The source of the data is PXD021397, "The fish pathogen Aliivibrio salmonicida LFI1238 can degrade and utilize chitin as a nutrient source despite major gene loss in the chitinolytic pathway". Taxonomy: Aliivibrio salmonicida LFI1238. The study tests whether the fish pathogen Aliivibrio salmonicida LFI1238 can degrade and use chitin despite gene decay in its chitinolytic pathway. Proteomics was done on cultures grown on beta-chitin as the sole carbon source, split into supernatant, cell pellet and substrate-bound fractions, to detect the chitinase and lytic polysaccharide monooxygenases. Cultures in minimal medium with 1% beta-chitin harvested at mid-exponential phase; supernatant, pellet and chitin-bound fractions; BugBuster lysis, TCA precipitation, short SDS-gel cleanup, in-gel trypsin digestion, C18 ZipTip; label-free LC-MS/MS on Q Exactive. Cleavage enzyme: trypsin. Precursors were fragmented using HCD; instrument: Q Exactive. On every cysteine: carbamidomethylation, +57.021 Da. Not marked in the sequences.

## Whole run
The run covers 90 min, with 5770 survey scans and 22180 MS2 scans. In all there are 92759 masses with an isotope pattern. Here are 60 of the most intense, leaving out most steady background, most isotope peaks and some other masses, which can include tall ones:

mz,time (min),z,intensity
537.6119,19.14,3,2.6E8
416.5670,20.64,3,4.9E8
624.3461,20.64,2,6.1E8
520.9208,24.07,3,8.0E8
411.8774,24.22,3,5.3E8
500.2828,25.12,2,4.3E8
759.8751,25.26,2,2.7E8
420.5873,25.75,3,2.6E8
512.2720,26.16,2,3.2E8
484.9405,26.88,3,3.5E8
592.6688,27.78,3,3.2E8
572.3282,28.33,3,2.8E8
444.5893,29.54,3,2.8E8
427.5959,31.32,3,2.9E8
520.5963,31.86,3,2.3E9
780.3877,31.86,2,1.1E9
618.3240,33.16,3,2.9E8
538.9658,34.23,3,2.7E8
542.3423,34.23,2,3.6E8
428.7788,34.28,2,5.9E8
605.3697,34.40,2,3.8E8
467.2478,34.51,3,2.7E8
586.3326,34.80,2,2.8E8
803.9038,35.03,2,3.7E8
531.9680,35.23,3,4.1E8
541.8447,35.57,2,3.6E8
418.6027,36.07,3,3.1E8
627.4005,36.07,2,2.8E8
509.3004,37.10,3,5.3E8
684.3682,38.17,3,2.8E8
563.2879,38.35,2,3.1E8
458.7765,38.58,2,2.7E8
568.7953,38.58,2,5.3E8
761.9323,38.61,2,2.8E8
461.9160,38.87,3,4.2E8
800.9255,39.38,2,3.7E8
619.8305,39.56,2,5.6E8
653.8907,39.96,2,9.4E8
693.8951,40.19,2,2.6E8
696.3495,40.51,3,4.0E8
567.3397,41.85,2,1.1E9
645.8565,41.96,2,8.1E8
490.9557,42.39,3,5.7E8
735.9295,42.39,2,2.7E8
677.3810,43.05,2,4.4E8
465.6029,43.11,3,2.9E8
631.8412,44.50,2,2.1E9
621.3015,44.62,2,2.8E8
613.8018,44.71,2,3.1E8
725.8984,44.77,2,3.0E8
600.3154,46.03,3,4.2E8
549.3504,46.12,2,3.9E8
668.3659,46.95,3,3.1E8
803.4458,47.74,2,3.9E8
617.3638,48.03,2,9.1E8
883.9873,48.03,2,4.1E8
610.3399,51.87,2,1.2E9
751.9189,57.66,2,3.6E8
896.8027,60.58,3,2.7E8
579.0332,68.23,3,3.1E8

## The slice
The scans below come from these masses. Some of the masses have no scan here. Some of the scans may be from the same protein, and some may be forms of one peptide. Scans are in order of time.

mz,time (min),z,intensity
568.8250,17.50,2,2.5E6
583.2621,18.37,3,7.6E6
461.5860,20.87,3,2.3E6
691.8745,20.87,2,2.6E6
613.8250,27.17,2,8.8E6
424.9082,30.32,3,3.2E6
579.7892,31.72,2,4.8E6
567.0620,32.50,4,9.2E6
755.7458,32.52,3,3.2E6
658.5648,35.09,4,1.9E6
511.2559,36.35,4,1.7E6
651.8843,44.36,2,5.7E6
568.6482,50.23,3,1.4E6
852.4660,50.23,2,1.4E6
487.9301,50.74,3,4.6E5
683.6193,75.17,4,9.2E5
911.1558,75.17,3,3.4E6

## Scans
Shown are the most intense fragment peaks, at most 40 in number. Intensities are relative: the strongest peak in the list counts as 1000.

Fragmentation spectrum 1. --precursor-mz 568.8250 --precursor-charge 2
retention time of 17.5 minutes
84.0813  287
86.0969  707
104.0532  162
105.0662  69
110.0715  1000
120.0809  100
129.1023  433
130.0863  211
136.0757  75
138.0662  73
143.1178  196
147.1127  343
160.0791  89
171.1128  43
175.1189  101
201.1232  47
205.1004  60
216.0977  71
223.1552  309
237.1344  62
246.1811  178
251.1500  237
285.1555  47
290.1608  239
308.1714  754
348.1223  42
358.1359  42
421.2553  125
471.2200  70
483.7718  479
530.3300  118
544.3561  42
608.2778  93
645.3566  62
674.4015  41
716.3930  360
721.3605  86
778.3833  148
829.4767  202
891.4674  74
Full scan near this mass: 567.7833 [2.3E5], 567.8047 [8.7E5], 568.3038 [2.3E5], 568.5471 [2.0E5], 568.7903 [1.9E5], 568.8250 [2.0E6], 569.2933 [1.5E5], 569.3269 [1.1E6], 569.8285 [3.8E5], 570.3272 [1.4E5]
Best candidate: AVHIADGNIVK
Probability correct: 99%
Competing matches: -
Identified fragments:
84.0813  287 K-17 immonium
86.0969  707 L/I immonium
104.0532  162 ?
105.0662  69 ?
110.0715  1000 H immonium
120.0809  100 ?
129.1023  433 y(1)-18
130.0863  211 y(1)-17
136.0757  75 ?
138.0662  73 ?
143.1178  196 a(2)
147.1127  343 y(1)
160.0791  89 ?
171.1128  43 b(2)
175.1189  101 ?
201.1232  47 ?
205.1004  60 ?
216.0977  71 ?
223.1552  309 internal HI-28
237.1344  62 internal VH
246.1811  178 y(2)
251.1500  237 internal HI
285.1555  47 internal GNI
290.1608  239 b(3)-18
308.1714  754 b(3)
348.1223  42 ?
358.1359  42 internal ADGN
421.2553  125 b(4)
471.2200  70 ?
483.7718  479 y(9)^2+
530.3300  118 y(5)
544.3561  42 ?
608.2778  93 ?
645.3566  62 y(6)
674.4015  41 ?
716.3930  360 y(7)
721.3605  86 ?
778.3833  148 b(8)
829.4767  202 y(8)
891.4674  74 b(9)

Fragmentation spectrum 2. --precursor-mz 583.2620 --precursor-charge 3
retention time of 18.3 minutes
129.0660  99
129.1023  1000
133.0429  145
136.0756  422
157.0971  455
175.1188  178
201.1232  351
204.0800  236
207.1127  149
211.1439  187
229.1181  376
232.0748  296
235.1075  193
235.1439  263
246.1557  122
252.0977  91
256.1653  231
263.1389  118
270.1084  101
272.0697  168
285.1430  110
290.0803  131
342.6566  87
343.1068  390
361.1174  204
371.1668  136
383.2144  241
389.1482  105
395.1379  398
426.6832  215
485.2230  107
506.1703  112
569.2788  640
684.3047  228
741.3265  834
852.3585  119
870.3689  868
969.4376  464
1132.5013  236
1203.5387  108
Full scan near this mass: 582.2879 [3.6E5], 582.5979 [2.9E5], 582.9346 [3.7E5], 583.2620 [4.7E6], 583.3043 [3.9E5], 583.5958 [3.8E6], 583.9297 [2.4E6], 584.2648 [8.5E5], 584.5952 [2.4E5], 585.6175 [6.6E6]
Best candidate: not identified

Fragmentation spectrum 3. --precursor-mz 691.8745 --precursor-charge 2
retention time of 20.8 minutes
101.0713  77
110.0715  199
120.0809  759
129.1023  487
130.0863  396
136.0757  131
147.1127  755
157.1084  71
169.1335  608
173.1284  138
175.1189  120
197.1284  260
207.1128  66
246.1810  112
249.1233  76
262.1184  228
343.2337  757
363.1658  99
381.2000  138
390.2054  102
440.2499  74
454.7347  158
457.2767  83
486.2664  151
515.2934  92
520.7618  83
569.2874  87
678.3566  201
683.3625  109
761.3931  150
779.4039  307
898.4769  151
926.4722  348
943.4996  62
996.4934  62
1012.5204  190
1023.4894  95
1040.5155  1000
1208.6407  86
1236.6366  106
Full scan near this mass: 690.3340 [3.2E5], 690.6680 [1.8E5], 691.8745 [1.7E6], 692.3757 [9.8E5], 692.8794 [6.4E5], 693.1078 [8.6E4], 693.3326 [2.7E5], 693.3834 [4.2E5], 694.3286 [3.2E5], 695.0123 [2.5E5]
Best candidate: RGVTTYTFNPVK
Probability correct: 99%
Competing matches: -
Identified fragments:
101.0713  77 ?
110.0715  199 ?
120.0809  759 F immonium
129.1023  487 y(1)-18
130.0863  396 y(1)-17
136.0757  131 Y immonium
147.1127  755 y(1)
157.1084  71 ?
169.1335  608 internal PV-28
173.1284  138 ?
175.1189  120 ?
197.1284  260 internal PV
207.1128  66 ?
246.1810  112 y(2)
249.1233  76 internal TF
262.1184  228 internal FN
343.2337  757 y(3)
363.1658  99 internal TFN
381.2000  138 b(7)-18^2+
390.2054  102 b(7)^2+
440.2499  74 y(4)-17
454.7347  158 b(8)-18^2+
457.2767  83 y(4)
486.2664  151 ?
515.2934  92 b(5)
520.7618  83 b(9)^2+
569.2874  87 b(10)^2+
678.3566  201 b(6)
683.3625  109 precursor-17^2+
761.3931  150 b(7)-18
779.4039  307 b(7)
898.4769  151 a(8)
926.4722  348 b(8)
943.4996  62 ?
996.4934  62 ?
1012.5204  190 a(9)
1023.4894  95 b(9)-17
1040.5155  1000 b(9)
1208.6407  86 y(11)-18
1236.6366  106 b(11)

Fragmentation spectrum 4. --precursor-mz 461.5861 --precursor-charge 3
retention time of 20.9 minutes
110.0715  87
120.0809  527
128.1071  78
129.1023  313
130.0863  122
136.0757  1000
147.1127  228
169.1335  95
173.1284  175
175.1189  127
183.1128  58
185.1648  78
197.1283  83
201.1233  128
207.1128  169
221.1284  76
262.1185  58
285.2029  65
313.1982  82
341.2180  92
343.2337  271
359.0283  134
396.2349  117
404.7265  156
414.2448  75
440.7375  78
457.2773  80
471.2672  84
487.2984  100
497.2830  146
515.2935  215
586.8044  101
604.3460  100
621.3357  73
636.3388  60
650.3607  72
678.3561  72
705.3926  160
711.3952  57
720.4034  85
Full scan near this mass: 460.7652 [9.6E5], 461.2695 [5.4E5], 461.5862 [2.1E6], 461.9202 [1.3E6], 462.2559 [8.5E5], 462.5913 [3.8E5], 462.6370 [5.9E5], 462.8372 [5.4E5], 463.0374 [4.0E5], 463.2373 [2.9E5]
Same neutral mass as scan 3, at another charge and at about the same time. Shared peaks include that scan's b(5), b(6), y(1), y(3) and y(4).
Best candidate: RGVTTYTFNPVK
Probability correct: 99%
Competing matches: -
Identified fragments:
110.0715  87 ?
120.0809  527 F immonium
128.1071  78 ?
129.1023  313 y(1)-18
130.0863  122 y(1)-17
136.0757  1000 Y immonium
147.1127  228 y(1)
169.1335  95 internal PV-28
173.1284  175 internal VT-28
175.1189  127 ?
183.1128  58 internal VT-18
185.1648  78 ?
197.1283  83 internal PV
201.1233  128 internal VT
207.1128  169 ?
221.1284  76 ?
262.1185  58 internal FN
285.2029  65 a(3)
313.1982  82 b(3)
341.2180  92 ?
343.2337  271 y(3)
359.0283  134 ?
396.2349  117 b(4)-18
404.7265  156 ?
414.2448  75 b(4)
440.7375  78 ?
457.2773  80 y(4)
471.2672  84 ?
487.2984  100 a(5)
497.2830  146 b(5)-18
515.2935  215 b(5)
586.8044  101 ?
604.3460  100 y(5)
621.3357  73 ?
636.3388  60 ?
650.3607  72 a(6)
678.3561  72 b(6)
705.3926  160 y(6)
711.3952  57 ?
720.4034  85 ?

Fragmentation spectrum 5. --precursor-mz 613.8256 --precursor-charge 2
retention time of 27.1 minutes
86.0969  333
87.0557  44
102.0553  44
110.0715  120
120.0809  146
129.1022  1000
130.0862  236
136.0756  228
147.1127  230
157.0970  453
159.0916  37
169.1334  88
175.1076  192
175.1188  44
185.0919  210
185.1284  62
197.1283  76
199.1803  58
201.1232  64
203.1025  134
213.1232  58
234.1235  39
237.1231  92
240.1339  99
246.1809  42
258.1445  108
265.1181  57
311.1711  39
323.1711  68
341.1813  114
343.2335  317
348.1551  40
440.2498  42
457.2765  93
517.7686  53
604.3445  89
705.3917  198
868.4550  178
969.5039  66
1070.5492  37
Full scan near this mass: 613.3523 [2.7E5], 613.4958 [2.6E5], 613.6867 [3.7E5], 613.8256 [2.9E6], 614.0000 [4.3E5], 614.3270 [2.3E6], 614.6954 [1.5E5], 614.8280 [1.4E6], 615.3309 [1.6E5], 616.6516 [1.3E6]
Against scan 3, this peptide measures about 156.10 Da lighter. Shared peaks include scan 3's y(1), y(2), y(3) and y(4).
Best candidate: GVTTYTFNPVK
Probability correct: 99%
Competing matches: -
Identified fragments:
86.0969  333 ?
87.0557  44 N immonium
102.0553  44 ?
110.0715  120 ?
120.0809  146 F immonium
129.1022  1000 a(2)
130.0862  236 y(1)-17
136.0756  228 Y immonium
147.1127  230 y(1)
157.0970  453 b(2)
159.0916  37 ?
169.1334  88 internal PV-28
175.1076  192 internal TT-28
175.1188  44 ?
185.0919  210 internal TT-18
185.1284  62 ?
197.1283  76 internal PV
199.1803  58 ?
201.1232  64 internal VT
203.1025  134 internal TT
213.1232  58 ?
234.1235  39 ?
237.1231  92 internal TY-28
240.1339  99 b(3)-18
246.1809  42 y(2)
258.1445  108 b(3)
265.1181  57 internal TY
311.1711  39 internal NPV
323.1711  68 ?
341.1813  114 b(4)-18
343.2335  317 y(3)
348.1551  40 ?
440.2498  42 y(4)-17
457.2765  93 y(4)
517.7686  53 ?
604.3445  89 y(5)
705.3917  198 y(6)
868.4550  178 y(7)
969.5039  66 y(8)
1070.5492  37 y(9)

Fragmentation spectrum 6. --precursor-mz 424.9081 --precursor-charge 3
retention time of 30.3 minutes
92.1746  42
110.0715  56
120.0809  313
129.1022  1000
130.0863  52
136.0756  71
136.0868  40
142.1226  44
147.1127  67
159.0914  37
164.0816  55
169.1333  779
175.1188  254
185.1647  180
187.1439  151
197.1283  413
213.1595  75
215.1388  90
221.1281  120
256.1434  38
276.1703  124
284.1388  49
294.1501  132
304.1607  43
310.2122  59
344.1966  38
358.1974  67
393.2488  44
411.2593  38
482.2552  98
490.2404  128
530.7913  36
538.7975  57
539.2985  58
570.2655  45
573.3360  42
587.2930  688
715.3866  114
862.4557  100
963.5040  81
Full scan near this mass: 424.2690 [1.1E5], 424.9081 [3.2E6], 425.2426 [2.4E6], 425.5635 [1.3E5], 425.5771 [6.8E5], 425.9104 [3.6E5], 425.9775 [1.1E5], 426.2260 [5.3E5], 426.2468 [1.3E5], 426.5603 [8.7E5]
Best candidate: PVITFKPWER
Probability correct: 99%
Competing matches: -
Identified fragments:
92.1746  42 ?
110.0715  56 ?
120.0809  313 F immonium
129.1022  1000 ?
130.0863  52 ?
136.0756  71 ?
136.0868  40 ?
142.1226  44 ?
147.1127  67 ?
159.0914  37 W immonium
164.0816  55 ?
169.1333  779 a(2)
175.1188  254 y(1)
185.1647  180 internal VI-28
187.1439  151 internal IT-28
197.1283  413 b(2)
213.1595  75 internal VI
215.1388  90 internal IT
221.1281  120 ?
256.1434  38 internal PW-28
276.1703  124 internal FK
284.1388  49 internal PW
294.1501  132 y(4)^2+
304.1607  43 y(2)
310.2122  59 b(3)
344.1966  38 ?
358.1974  67 y(5)^2+
393.2488  44 b(4)-18
411.2593  38 b(4)
482.2552  98 y(7)^2+
490.2404  128 y(3)
530.7913  36 ?
538.7975  57 y(8)^2+
539.2985  58 y(8)^2+ isotope
570.2655  45 y(4)-17
573.3360  42 ?
587.2930  688 y(4)
715.3866  114 y(5)
862.4557  100 y(6)
963.5040  81 y(7)

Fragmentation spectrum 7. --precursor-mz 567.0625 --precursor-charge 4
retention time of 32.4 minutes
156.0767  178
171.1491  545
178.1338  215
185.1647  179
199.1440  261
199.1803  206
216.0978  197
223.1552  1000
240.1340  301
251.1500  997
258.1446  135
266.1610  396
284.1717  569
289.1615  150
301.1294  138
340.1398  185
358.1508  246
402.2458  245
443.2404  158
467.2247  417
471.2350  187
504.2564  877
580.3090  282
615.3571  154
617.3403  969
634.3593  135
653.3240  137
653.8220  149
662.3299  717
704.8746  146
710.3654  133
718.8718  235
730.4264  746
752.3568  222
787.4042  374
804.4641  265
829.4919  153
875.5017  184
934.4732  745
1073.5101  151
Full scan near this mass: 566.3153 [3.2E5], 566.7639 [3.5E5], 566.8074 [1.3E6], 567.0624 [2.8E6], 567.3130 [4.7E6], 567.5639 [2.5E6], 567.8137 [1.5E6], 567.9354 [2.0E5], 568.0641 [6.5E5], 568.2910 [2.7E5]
Best candidate: HISEIGDKINTDLVIIGYHK
Probability correct: 99%
Competing matches: -
Identified fragments:
156.0767  178 ?
171.1491  545 ?
178.1338  215 ?
185.1647  179 ?
199.1440  261 ?
199.1803  206 ?
216.0978  197 internal NT
223.1552  1000 a(2)
240.1340  301 ?
251.1500  997 b(2)
258.1446  135 ?
266.1610  396 y(2)-18
284.1717  569 y(2)
289.1615  150 ?
301.1294  138 internal YH
340.1398  185 ?
358.1508  246 internal GYH
402.2458  245 ?
443.2404  158 ?
467.2247  417 b(4)
471.2350  187 internal IGYH
504.2564  877 y(4)
580.3090  282 b(5)
615.3571  154 ?
617.3403  969 y(5)
634.3593  135 ?
653.3240  137 b(12)-18^2+
653.8220  149 b(12)-17^2+
662.3299  717 b(12)^2+
704.8746  146 ?
710.3654  133 b(13)-17^2+
718.8718  235 b(13)^2+
730.4264  746 y(6)
752.3568  222 b(7)
787.4042  374 ?
804.4641  265 ?
829.4919  153 y(7)
875.5017  184 ?
934.4732  745 ?
1073.5101  151 ?
Apparently also in the isolation window: VVFGDNVLGGR/2 at m/z 566.81, with b(2) 199.1440, y(3) 289.1615, y(4) 402.2458, y(6) 615.3571, y(8) 787.4042, y(9) 934.4732

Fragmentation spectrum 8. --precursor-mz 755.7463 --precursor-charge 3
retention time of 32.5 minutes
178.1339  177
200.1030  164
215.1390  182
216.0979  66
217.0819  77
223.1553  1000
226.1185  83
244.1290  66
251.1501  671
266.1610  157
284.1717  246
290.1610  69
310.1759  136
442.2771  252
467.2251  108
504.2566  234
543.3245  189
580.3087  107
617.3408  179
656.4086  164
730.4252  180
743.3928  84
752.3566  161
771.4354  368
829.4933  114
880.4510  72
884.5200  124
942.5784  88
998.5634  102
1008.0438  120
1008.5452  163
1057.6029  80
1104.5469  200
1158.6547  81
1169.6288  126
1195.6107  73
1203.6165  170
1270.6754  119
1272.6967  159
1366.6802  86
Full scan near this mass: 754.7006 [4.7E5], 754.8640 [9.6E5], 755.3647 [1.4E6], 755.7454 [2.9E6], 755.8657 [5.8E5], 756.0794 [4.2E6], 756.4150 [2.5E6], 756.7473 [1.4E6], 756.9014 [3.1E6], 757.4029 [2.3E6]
The same neutral mass as scan 7, at another charge and at about the same time. The peaks in common include that scan's b(4), b(5), b(7), y(2), y(4), y(5), y(6) and y(7).
Best candidate: HISEIGDKINTDLVIIGYHK
Probability correct: 99%
Competing matches: -
Identified fragments:
178.1339  177 ?
200.1030  164 ?
215.1390  182 ?
216.0979  66 internal NT
217.0819  77 internal SE
223.1553  1000 a(2)
226.1185  83 ?
244.1290  66 internal DK
251.1501  671 b(2)
266.1610  157 y(2)-18
284.1717  246 y(2)
290.1610  69 ?
310.1759  136 ?
442.2771  252 ?
467.2251  108 b(4)
504.2566  234 y(4)
543.3245  189 ?
580.3087  107 b(5)
617.3408  179 y(5)
656.4086  164 ?
730.4252  180 y(6)
743.3928  84 ?
752.3566  161 b(7)
771.4354  368 ?
829.4933  114 y(7)
880.4510  72 b(8)
884.5200  124 ?
942.5784  88 y(8)
998.5634  102 ?
1008.0438  120 y(18)^2+
1008.5452  163 y(18)^2+ isotope
1057.6029  80 y(9)
1104.5469  200 ?
1158.6547  81 y(10)
1169.6288  126 ?
1195.6107  73 ?
1203.6165  170 ?
1270.6754  119 ?
1272.6967  159 y(11)
1366.6802  86 ?

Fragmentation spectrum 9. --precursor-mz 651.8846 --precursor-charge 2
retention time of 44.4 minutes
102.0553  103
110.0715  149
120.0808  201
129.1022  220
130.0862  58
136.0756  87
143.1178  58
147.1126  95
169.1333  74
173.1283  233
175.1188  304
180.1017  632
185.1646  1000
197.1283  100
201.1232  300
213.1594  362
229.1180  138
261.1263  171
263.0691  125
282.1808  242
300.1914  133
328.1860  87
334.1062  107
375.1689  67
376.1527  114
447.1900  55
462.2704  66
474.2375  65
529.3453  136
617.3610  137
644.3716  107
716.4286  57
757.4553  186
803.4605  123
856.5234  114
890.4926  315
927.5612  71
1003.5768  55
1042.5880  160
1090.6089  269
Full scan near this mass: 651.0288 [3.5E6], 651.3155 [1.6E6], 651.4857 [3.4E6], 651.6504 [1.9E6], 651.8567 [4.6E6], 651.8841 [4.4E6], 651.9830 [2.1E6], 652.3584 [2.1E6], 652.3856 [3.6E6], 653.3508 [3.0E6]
Best candidate: VISISSVVETIR
Probability correct: 99%
Competing matches: -
Identified fragments:
102.0553  103 E immonium
110.0715  149 ?
120.0808  201 ?
129.1022  220 ?
130.0862  58 ?
136.0756  87 ?
143.1178  58 ?
147.1126  95 ?
169.1333  74 ?
173.1283  233 internal IS-28
175.1188  304 y(1)
180.1017  632 ?
185.1646  1000 a(2)
197.1283  100 ?
201.1232  300 internal IS
213.1594  362 b(2)
229.1180  138 internal VE
261.1263  171 ?
263.0691  125 ?
282.1808  242 b(3)-18
300.1914  133 b(3)
328.1860  87 internal VVE
334.1062  107 ?
375.1689  67 ?
376.1527  114 ?
447.1900  55 ?
462.2704  66 ?
474.2375  65 ?
529.3453  136 ?
617.3610  137 y(5)
644.3716  107 ?
716.4286  57 y(6)
757.4553  186 ?
803.4605  123 y(7)
856.5234  114 ?
890.4926  315 y(8)
927.5612  71 ?
1003.5768  55 y(9)
1042.5880  160 ?
1090.6089  269 y(10)
Apparently also in the isolation window: IM[+15.9949]DAVIDQLLR/2 at m/z 651.86, with b(2) 261.1263, b(3) 376.1527, b(4) 447.1900, y(4) 529.3453, y(5) 644.3716, y(6) 757.4553, y(7) 856.5234, y(8) 927.5612, y(9) 1042.5880

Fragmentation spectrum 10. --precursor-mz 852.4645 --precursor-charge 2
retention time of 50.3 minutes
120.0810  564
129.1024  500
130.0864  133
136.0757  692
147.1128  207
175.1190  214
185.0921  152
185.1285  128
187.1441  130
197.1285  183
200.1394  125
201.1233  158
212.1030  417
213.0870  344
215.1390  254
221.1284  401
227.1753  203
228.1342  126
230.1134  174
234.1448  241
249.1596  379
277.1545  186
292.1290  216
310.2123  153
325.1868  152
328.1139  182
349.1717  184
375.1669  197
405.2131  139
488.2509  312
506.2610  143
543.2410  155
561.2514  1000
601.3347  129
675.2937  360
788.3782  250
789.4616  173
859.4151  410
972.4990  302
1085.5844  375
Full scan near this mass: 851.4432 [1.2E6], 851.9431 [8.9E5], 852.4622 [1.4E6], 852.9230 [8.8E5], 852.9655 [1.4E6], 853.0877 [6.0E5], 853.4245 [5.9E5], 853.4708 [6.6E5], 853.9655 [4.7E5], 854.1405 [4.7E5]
Best candidate: LYQTILLALNPDDSK
Probability correct: 99%
Competing matches: -
Identified fragments:
120.0810  564 ?
129.1024  500 y(1)-18
130.0864  133 y(1)-17
136.0757  692 Y immonium
147.1128  207 y(1)
175.1190  214 ?
185.0921  152 internal PD-28
185.1285  128 internal LA
187.1441  130 internal TI-28
197.1285  183 internal TI-18
200.1394  125 internal LN-28
201.1233  158 ?
212.1030  417 internal NP
213.0870  344 internal PD
215.1390  254 internal TI
221.1284  401 ?
227.1753  203 internal IL
228.1342  126 internal LN
230.1134  174 internal QT
234.1448  241 y(2)
249.1596  379 a(2)
277.1545  186 b(2)
292.1290  216 internal YQ
310.2123  153 ?
325.1868  152 internal LNP
328.1139  182 internal PDD
349.1717  184 y(3)
375.1669  197 ?
405.2131  139 b(3)
488.2509  312 b(4)-18
506.2610  143 b(4)
543.2410  155 y(5)-18
561.2514  1000 y(5)
601.3347  129 b(5)-18
675.2937  360 y(6)
788.3782  250 y(7)
789.4616  173 ?
859.4151  410 y(8)
972.4990  302 y(9)
1085.5844  375 y(10)

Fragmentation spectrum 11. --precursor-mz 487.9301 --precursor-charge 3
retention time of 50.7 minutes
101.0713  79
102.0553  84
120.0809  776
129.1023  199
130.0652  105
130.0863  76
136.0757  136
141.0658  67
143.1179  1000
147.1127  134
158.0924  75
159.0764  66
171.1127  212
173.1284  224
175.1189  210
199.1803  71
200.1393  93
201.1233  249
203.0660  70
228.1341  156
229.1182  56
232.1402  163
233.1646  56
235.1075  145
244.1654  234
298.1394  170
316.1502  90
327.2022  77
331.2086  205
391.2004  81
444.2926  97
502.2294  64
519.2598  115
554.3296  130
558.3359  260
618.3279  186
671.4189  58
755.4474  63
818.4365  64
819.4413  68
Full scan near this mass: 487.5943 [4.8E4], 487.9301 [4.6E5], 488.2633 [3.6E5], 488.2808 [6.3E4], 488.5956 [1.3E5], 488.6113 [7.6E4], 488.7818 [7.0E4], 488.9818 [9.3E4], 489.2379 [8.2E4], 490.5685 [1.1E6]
Best candidate: GTDIQEFINIVGR
Probability correct: 99%
Competing matches: -
Identified fragments:
101.0713  79 Q immonium
102.0553  84 E immonium
120.0809  776 F immonium
129.1023  199 ?
130.0652  105 ?
130.0863  76 ?
136.0757  136 ?
141.0658  67 b(2)-18
143.1179  1000 ?
147.1127  134 ?
158.0924  75 y(1)-17
159.0764  66 b(2)
171.1127  212 ?
173.1284  224 ?
175.1189  210 y(1)
199.1803  71 ?
200.1393  93 ?
201.1233  249 ?
203.0660  70 ?
228.1341  156 ?
229.1182  56 ?
232.1402  163 y(2)
233.1646  56 ?
235.1075  145 ?
244.1654  234 ?
298.1394  170 ?
316.1502  90 ?
327.2022  77 internal NIV
331.2086  205 y(3)
391.2004  81 ?
444.2926  97 y(4)
502.2294  64 ?
519.2598  115 ?
554.3296  130 ?
558.3359  260 y(5)
618.3279  186 ?
671.4189  58 y(6)
755.4474  63 ?
818.4365  64 ?
819.4413  68 ?

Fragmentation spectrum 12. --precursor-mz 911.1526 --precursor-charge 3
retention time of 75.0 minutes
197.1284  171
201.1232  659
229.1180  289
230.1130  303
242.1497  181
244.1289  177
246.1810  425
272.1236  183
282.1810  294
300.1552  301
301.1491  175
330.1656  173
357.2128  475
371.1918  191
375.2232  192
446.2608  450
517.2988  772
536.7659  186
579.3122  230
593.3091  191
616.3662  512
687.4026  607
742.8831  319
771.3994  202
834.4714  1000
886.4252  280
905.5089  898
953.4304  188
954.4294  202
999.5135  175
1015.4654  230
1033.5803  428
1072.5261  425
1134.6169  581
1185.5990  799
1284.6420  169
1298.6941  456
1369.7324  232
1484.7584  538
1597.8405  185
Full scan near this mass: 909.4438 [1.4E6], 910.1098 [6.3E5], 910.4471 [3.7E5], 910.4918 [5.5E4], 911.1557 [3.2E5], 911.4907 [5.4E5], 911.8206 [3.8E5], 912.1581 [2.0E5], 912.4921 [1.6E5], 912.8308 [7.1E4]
Best candidate: ISVGLEDSRDLIADLTQAFAVAAEVK
Probability correct: 99%
Competing matches: -
Identified fragments:
197.1284  171 ?
201.1232  659 b(2)
229.1180  289 internal DL
230.1130  303 internal TQ
242.1497  181 internal AVA
244.1289  177 internal SVG
246.1810  425 y(2)
272.1236  183 internal AAE
282.1810  294 b(3)-18
300.1552  301 internal GLE
301.1491  175 internal TQA
330.1656  173 internal DLT
357.2128  475 b(4)
371.1918  191 internal VAAE
375.2232  192 y(3)
446.2608  450 y(4)
517.2988  772 y(5)
536.7659  186 b(10)^2+
579.3122  230 ?
593.3091  191 b(11)^2+
616.3662  512 y(6)
687.4026  607 y(7)
742.8831  319 b(14)^2+
771.3994  202 ?
834.4714  1000 y(8)
886.4252  280 ?
905.5089  898 y(9)
953.4304  188 ?
954.4294  202 ?
999.5135  175 ?
1015.4654  230 ?
1033.5803  428 ?
1072.5261  425 b(10)
1134.6169  581 y(11)
1185.5990  799 ?
1284.6420  169 ?
1298.6941  456 b(12)
1369.7324  232 b(13)
1484.7584  538 b(14)
1597.8405  185 b(15)

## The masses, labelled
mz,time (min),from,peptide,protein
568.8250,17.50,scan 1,AVHIADGNIVK,Universal stress protein (B6EGV0)
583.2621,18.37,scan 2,no label,-
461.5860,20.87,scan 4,RGVTTYTFNPVK,Sodium/proton-dependent alanine carrier protein (B6ESR1)
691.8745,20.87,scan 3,RGVTTYTFNPVK,Sodium/proton-dependent alanine carrier protein (B6ESR1)
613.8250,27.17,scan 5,GVTTYTFNPVK,Sodium/proton-dependent alanine carrier protein (B6ESR1)
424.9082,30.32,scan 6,PVITFKPWER,Methyl-accepting chemotaxis protein (B6ELZ9)
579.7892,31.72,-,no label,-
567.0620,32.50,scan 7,HISEIGDKINTDLVIIGYHK,Universal stress protein (B6EGV0)
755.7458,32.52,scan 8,HISEIGDKINTDLVIIGYHK,Universal stress protein (B6EGV0)
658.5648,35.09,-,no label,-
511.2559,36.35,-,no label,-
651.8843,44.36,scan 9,VISISSVVETIR,Methyl-accepting chemotaxis protein (B6ELZ9)
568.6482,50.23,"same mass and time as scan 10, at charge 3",LYQTILLALNPDDSK,Universal stress protein (B6EGV0)
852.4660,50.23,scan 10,LYQTILLALNPDDSK,Universal stress protein (B6EGV0)
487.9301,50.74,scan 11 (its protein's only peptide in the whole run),GTDIQEFINIVGR,epsD (rests on one peptide)
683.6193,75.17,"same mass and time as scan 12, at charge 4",ISVGLEDSRDLIADLTQAFAVAAEVK,metB
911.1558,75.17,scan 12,ISVGLEDSRDLIADLTQAFAVAAEVK,metB

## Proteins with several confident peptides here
- Scans 1, 7, 8 and 10: 3 peptides of Universal stress protein (VSAL_I2982, B6EGV0). These scans cover residues 3-17 and 85-115 of its 140 residues.
- Scans 3, 4 and 5: 2 peptides of Sodium/proton-dependent alanine carrier protein (VSAL_II1002, B6ESR1). These scans cover residues 468-479 of its 500 residues.
- Scans 6 and 9: 2 peptides of Methyl-accepting chemotaxis protein (VSAL_I2678, B6ELZ9). These scans cover residues 2-11 and 360-371 of its 533 residues.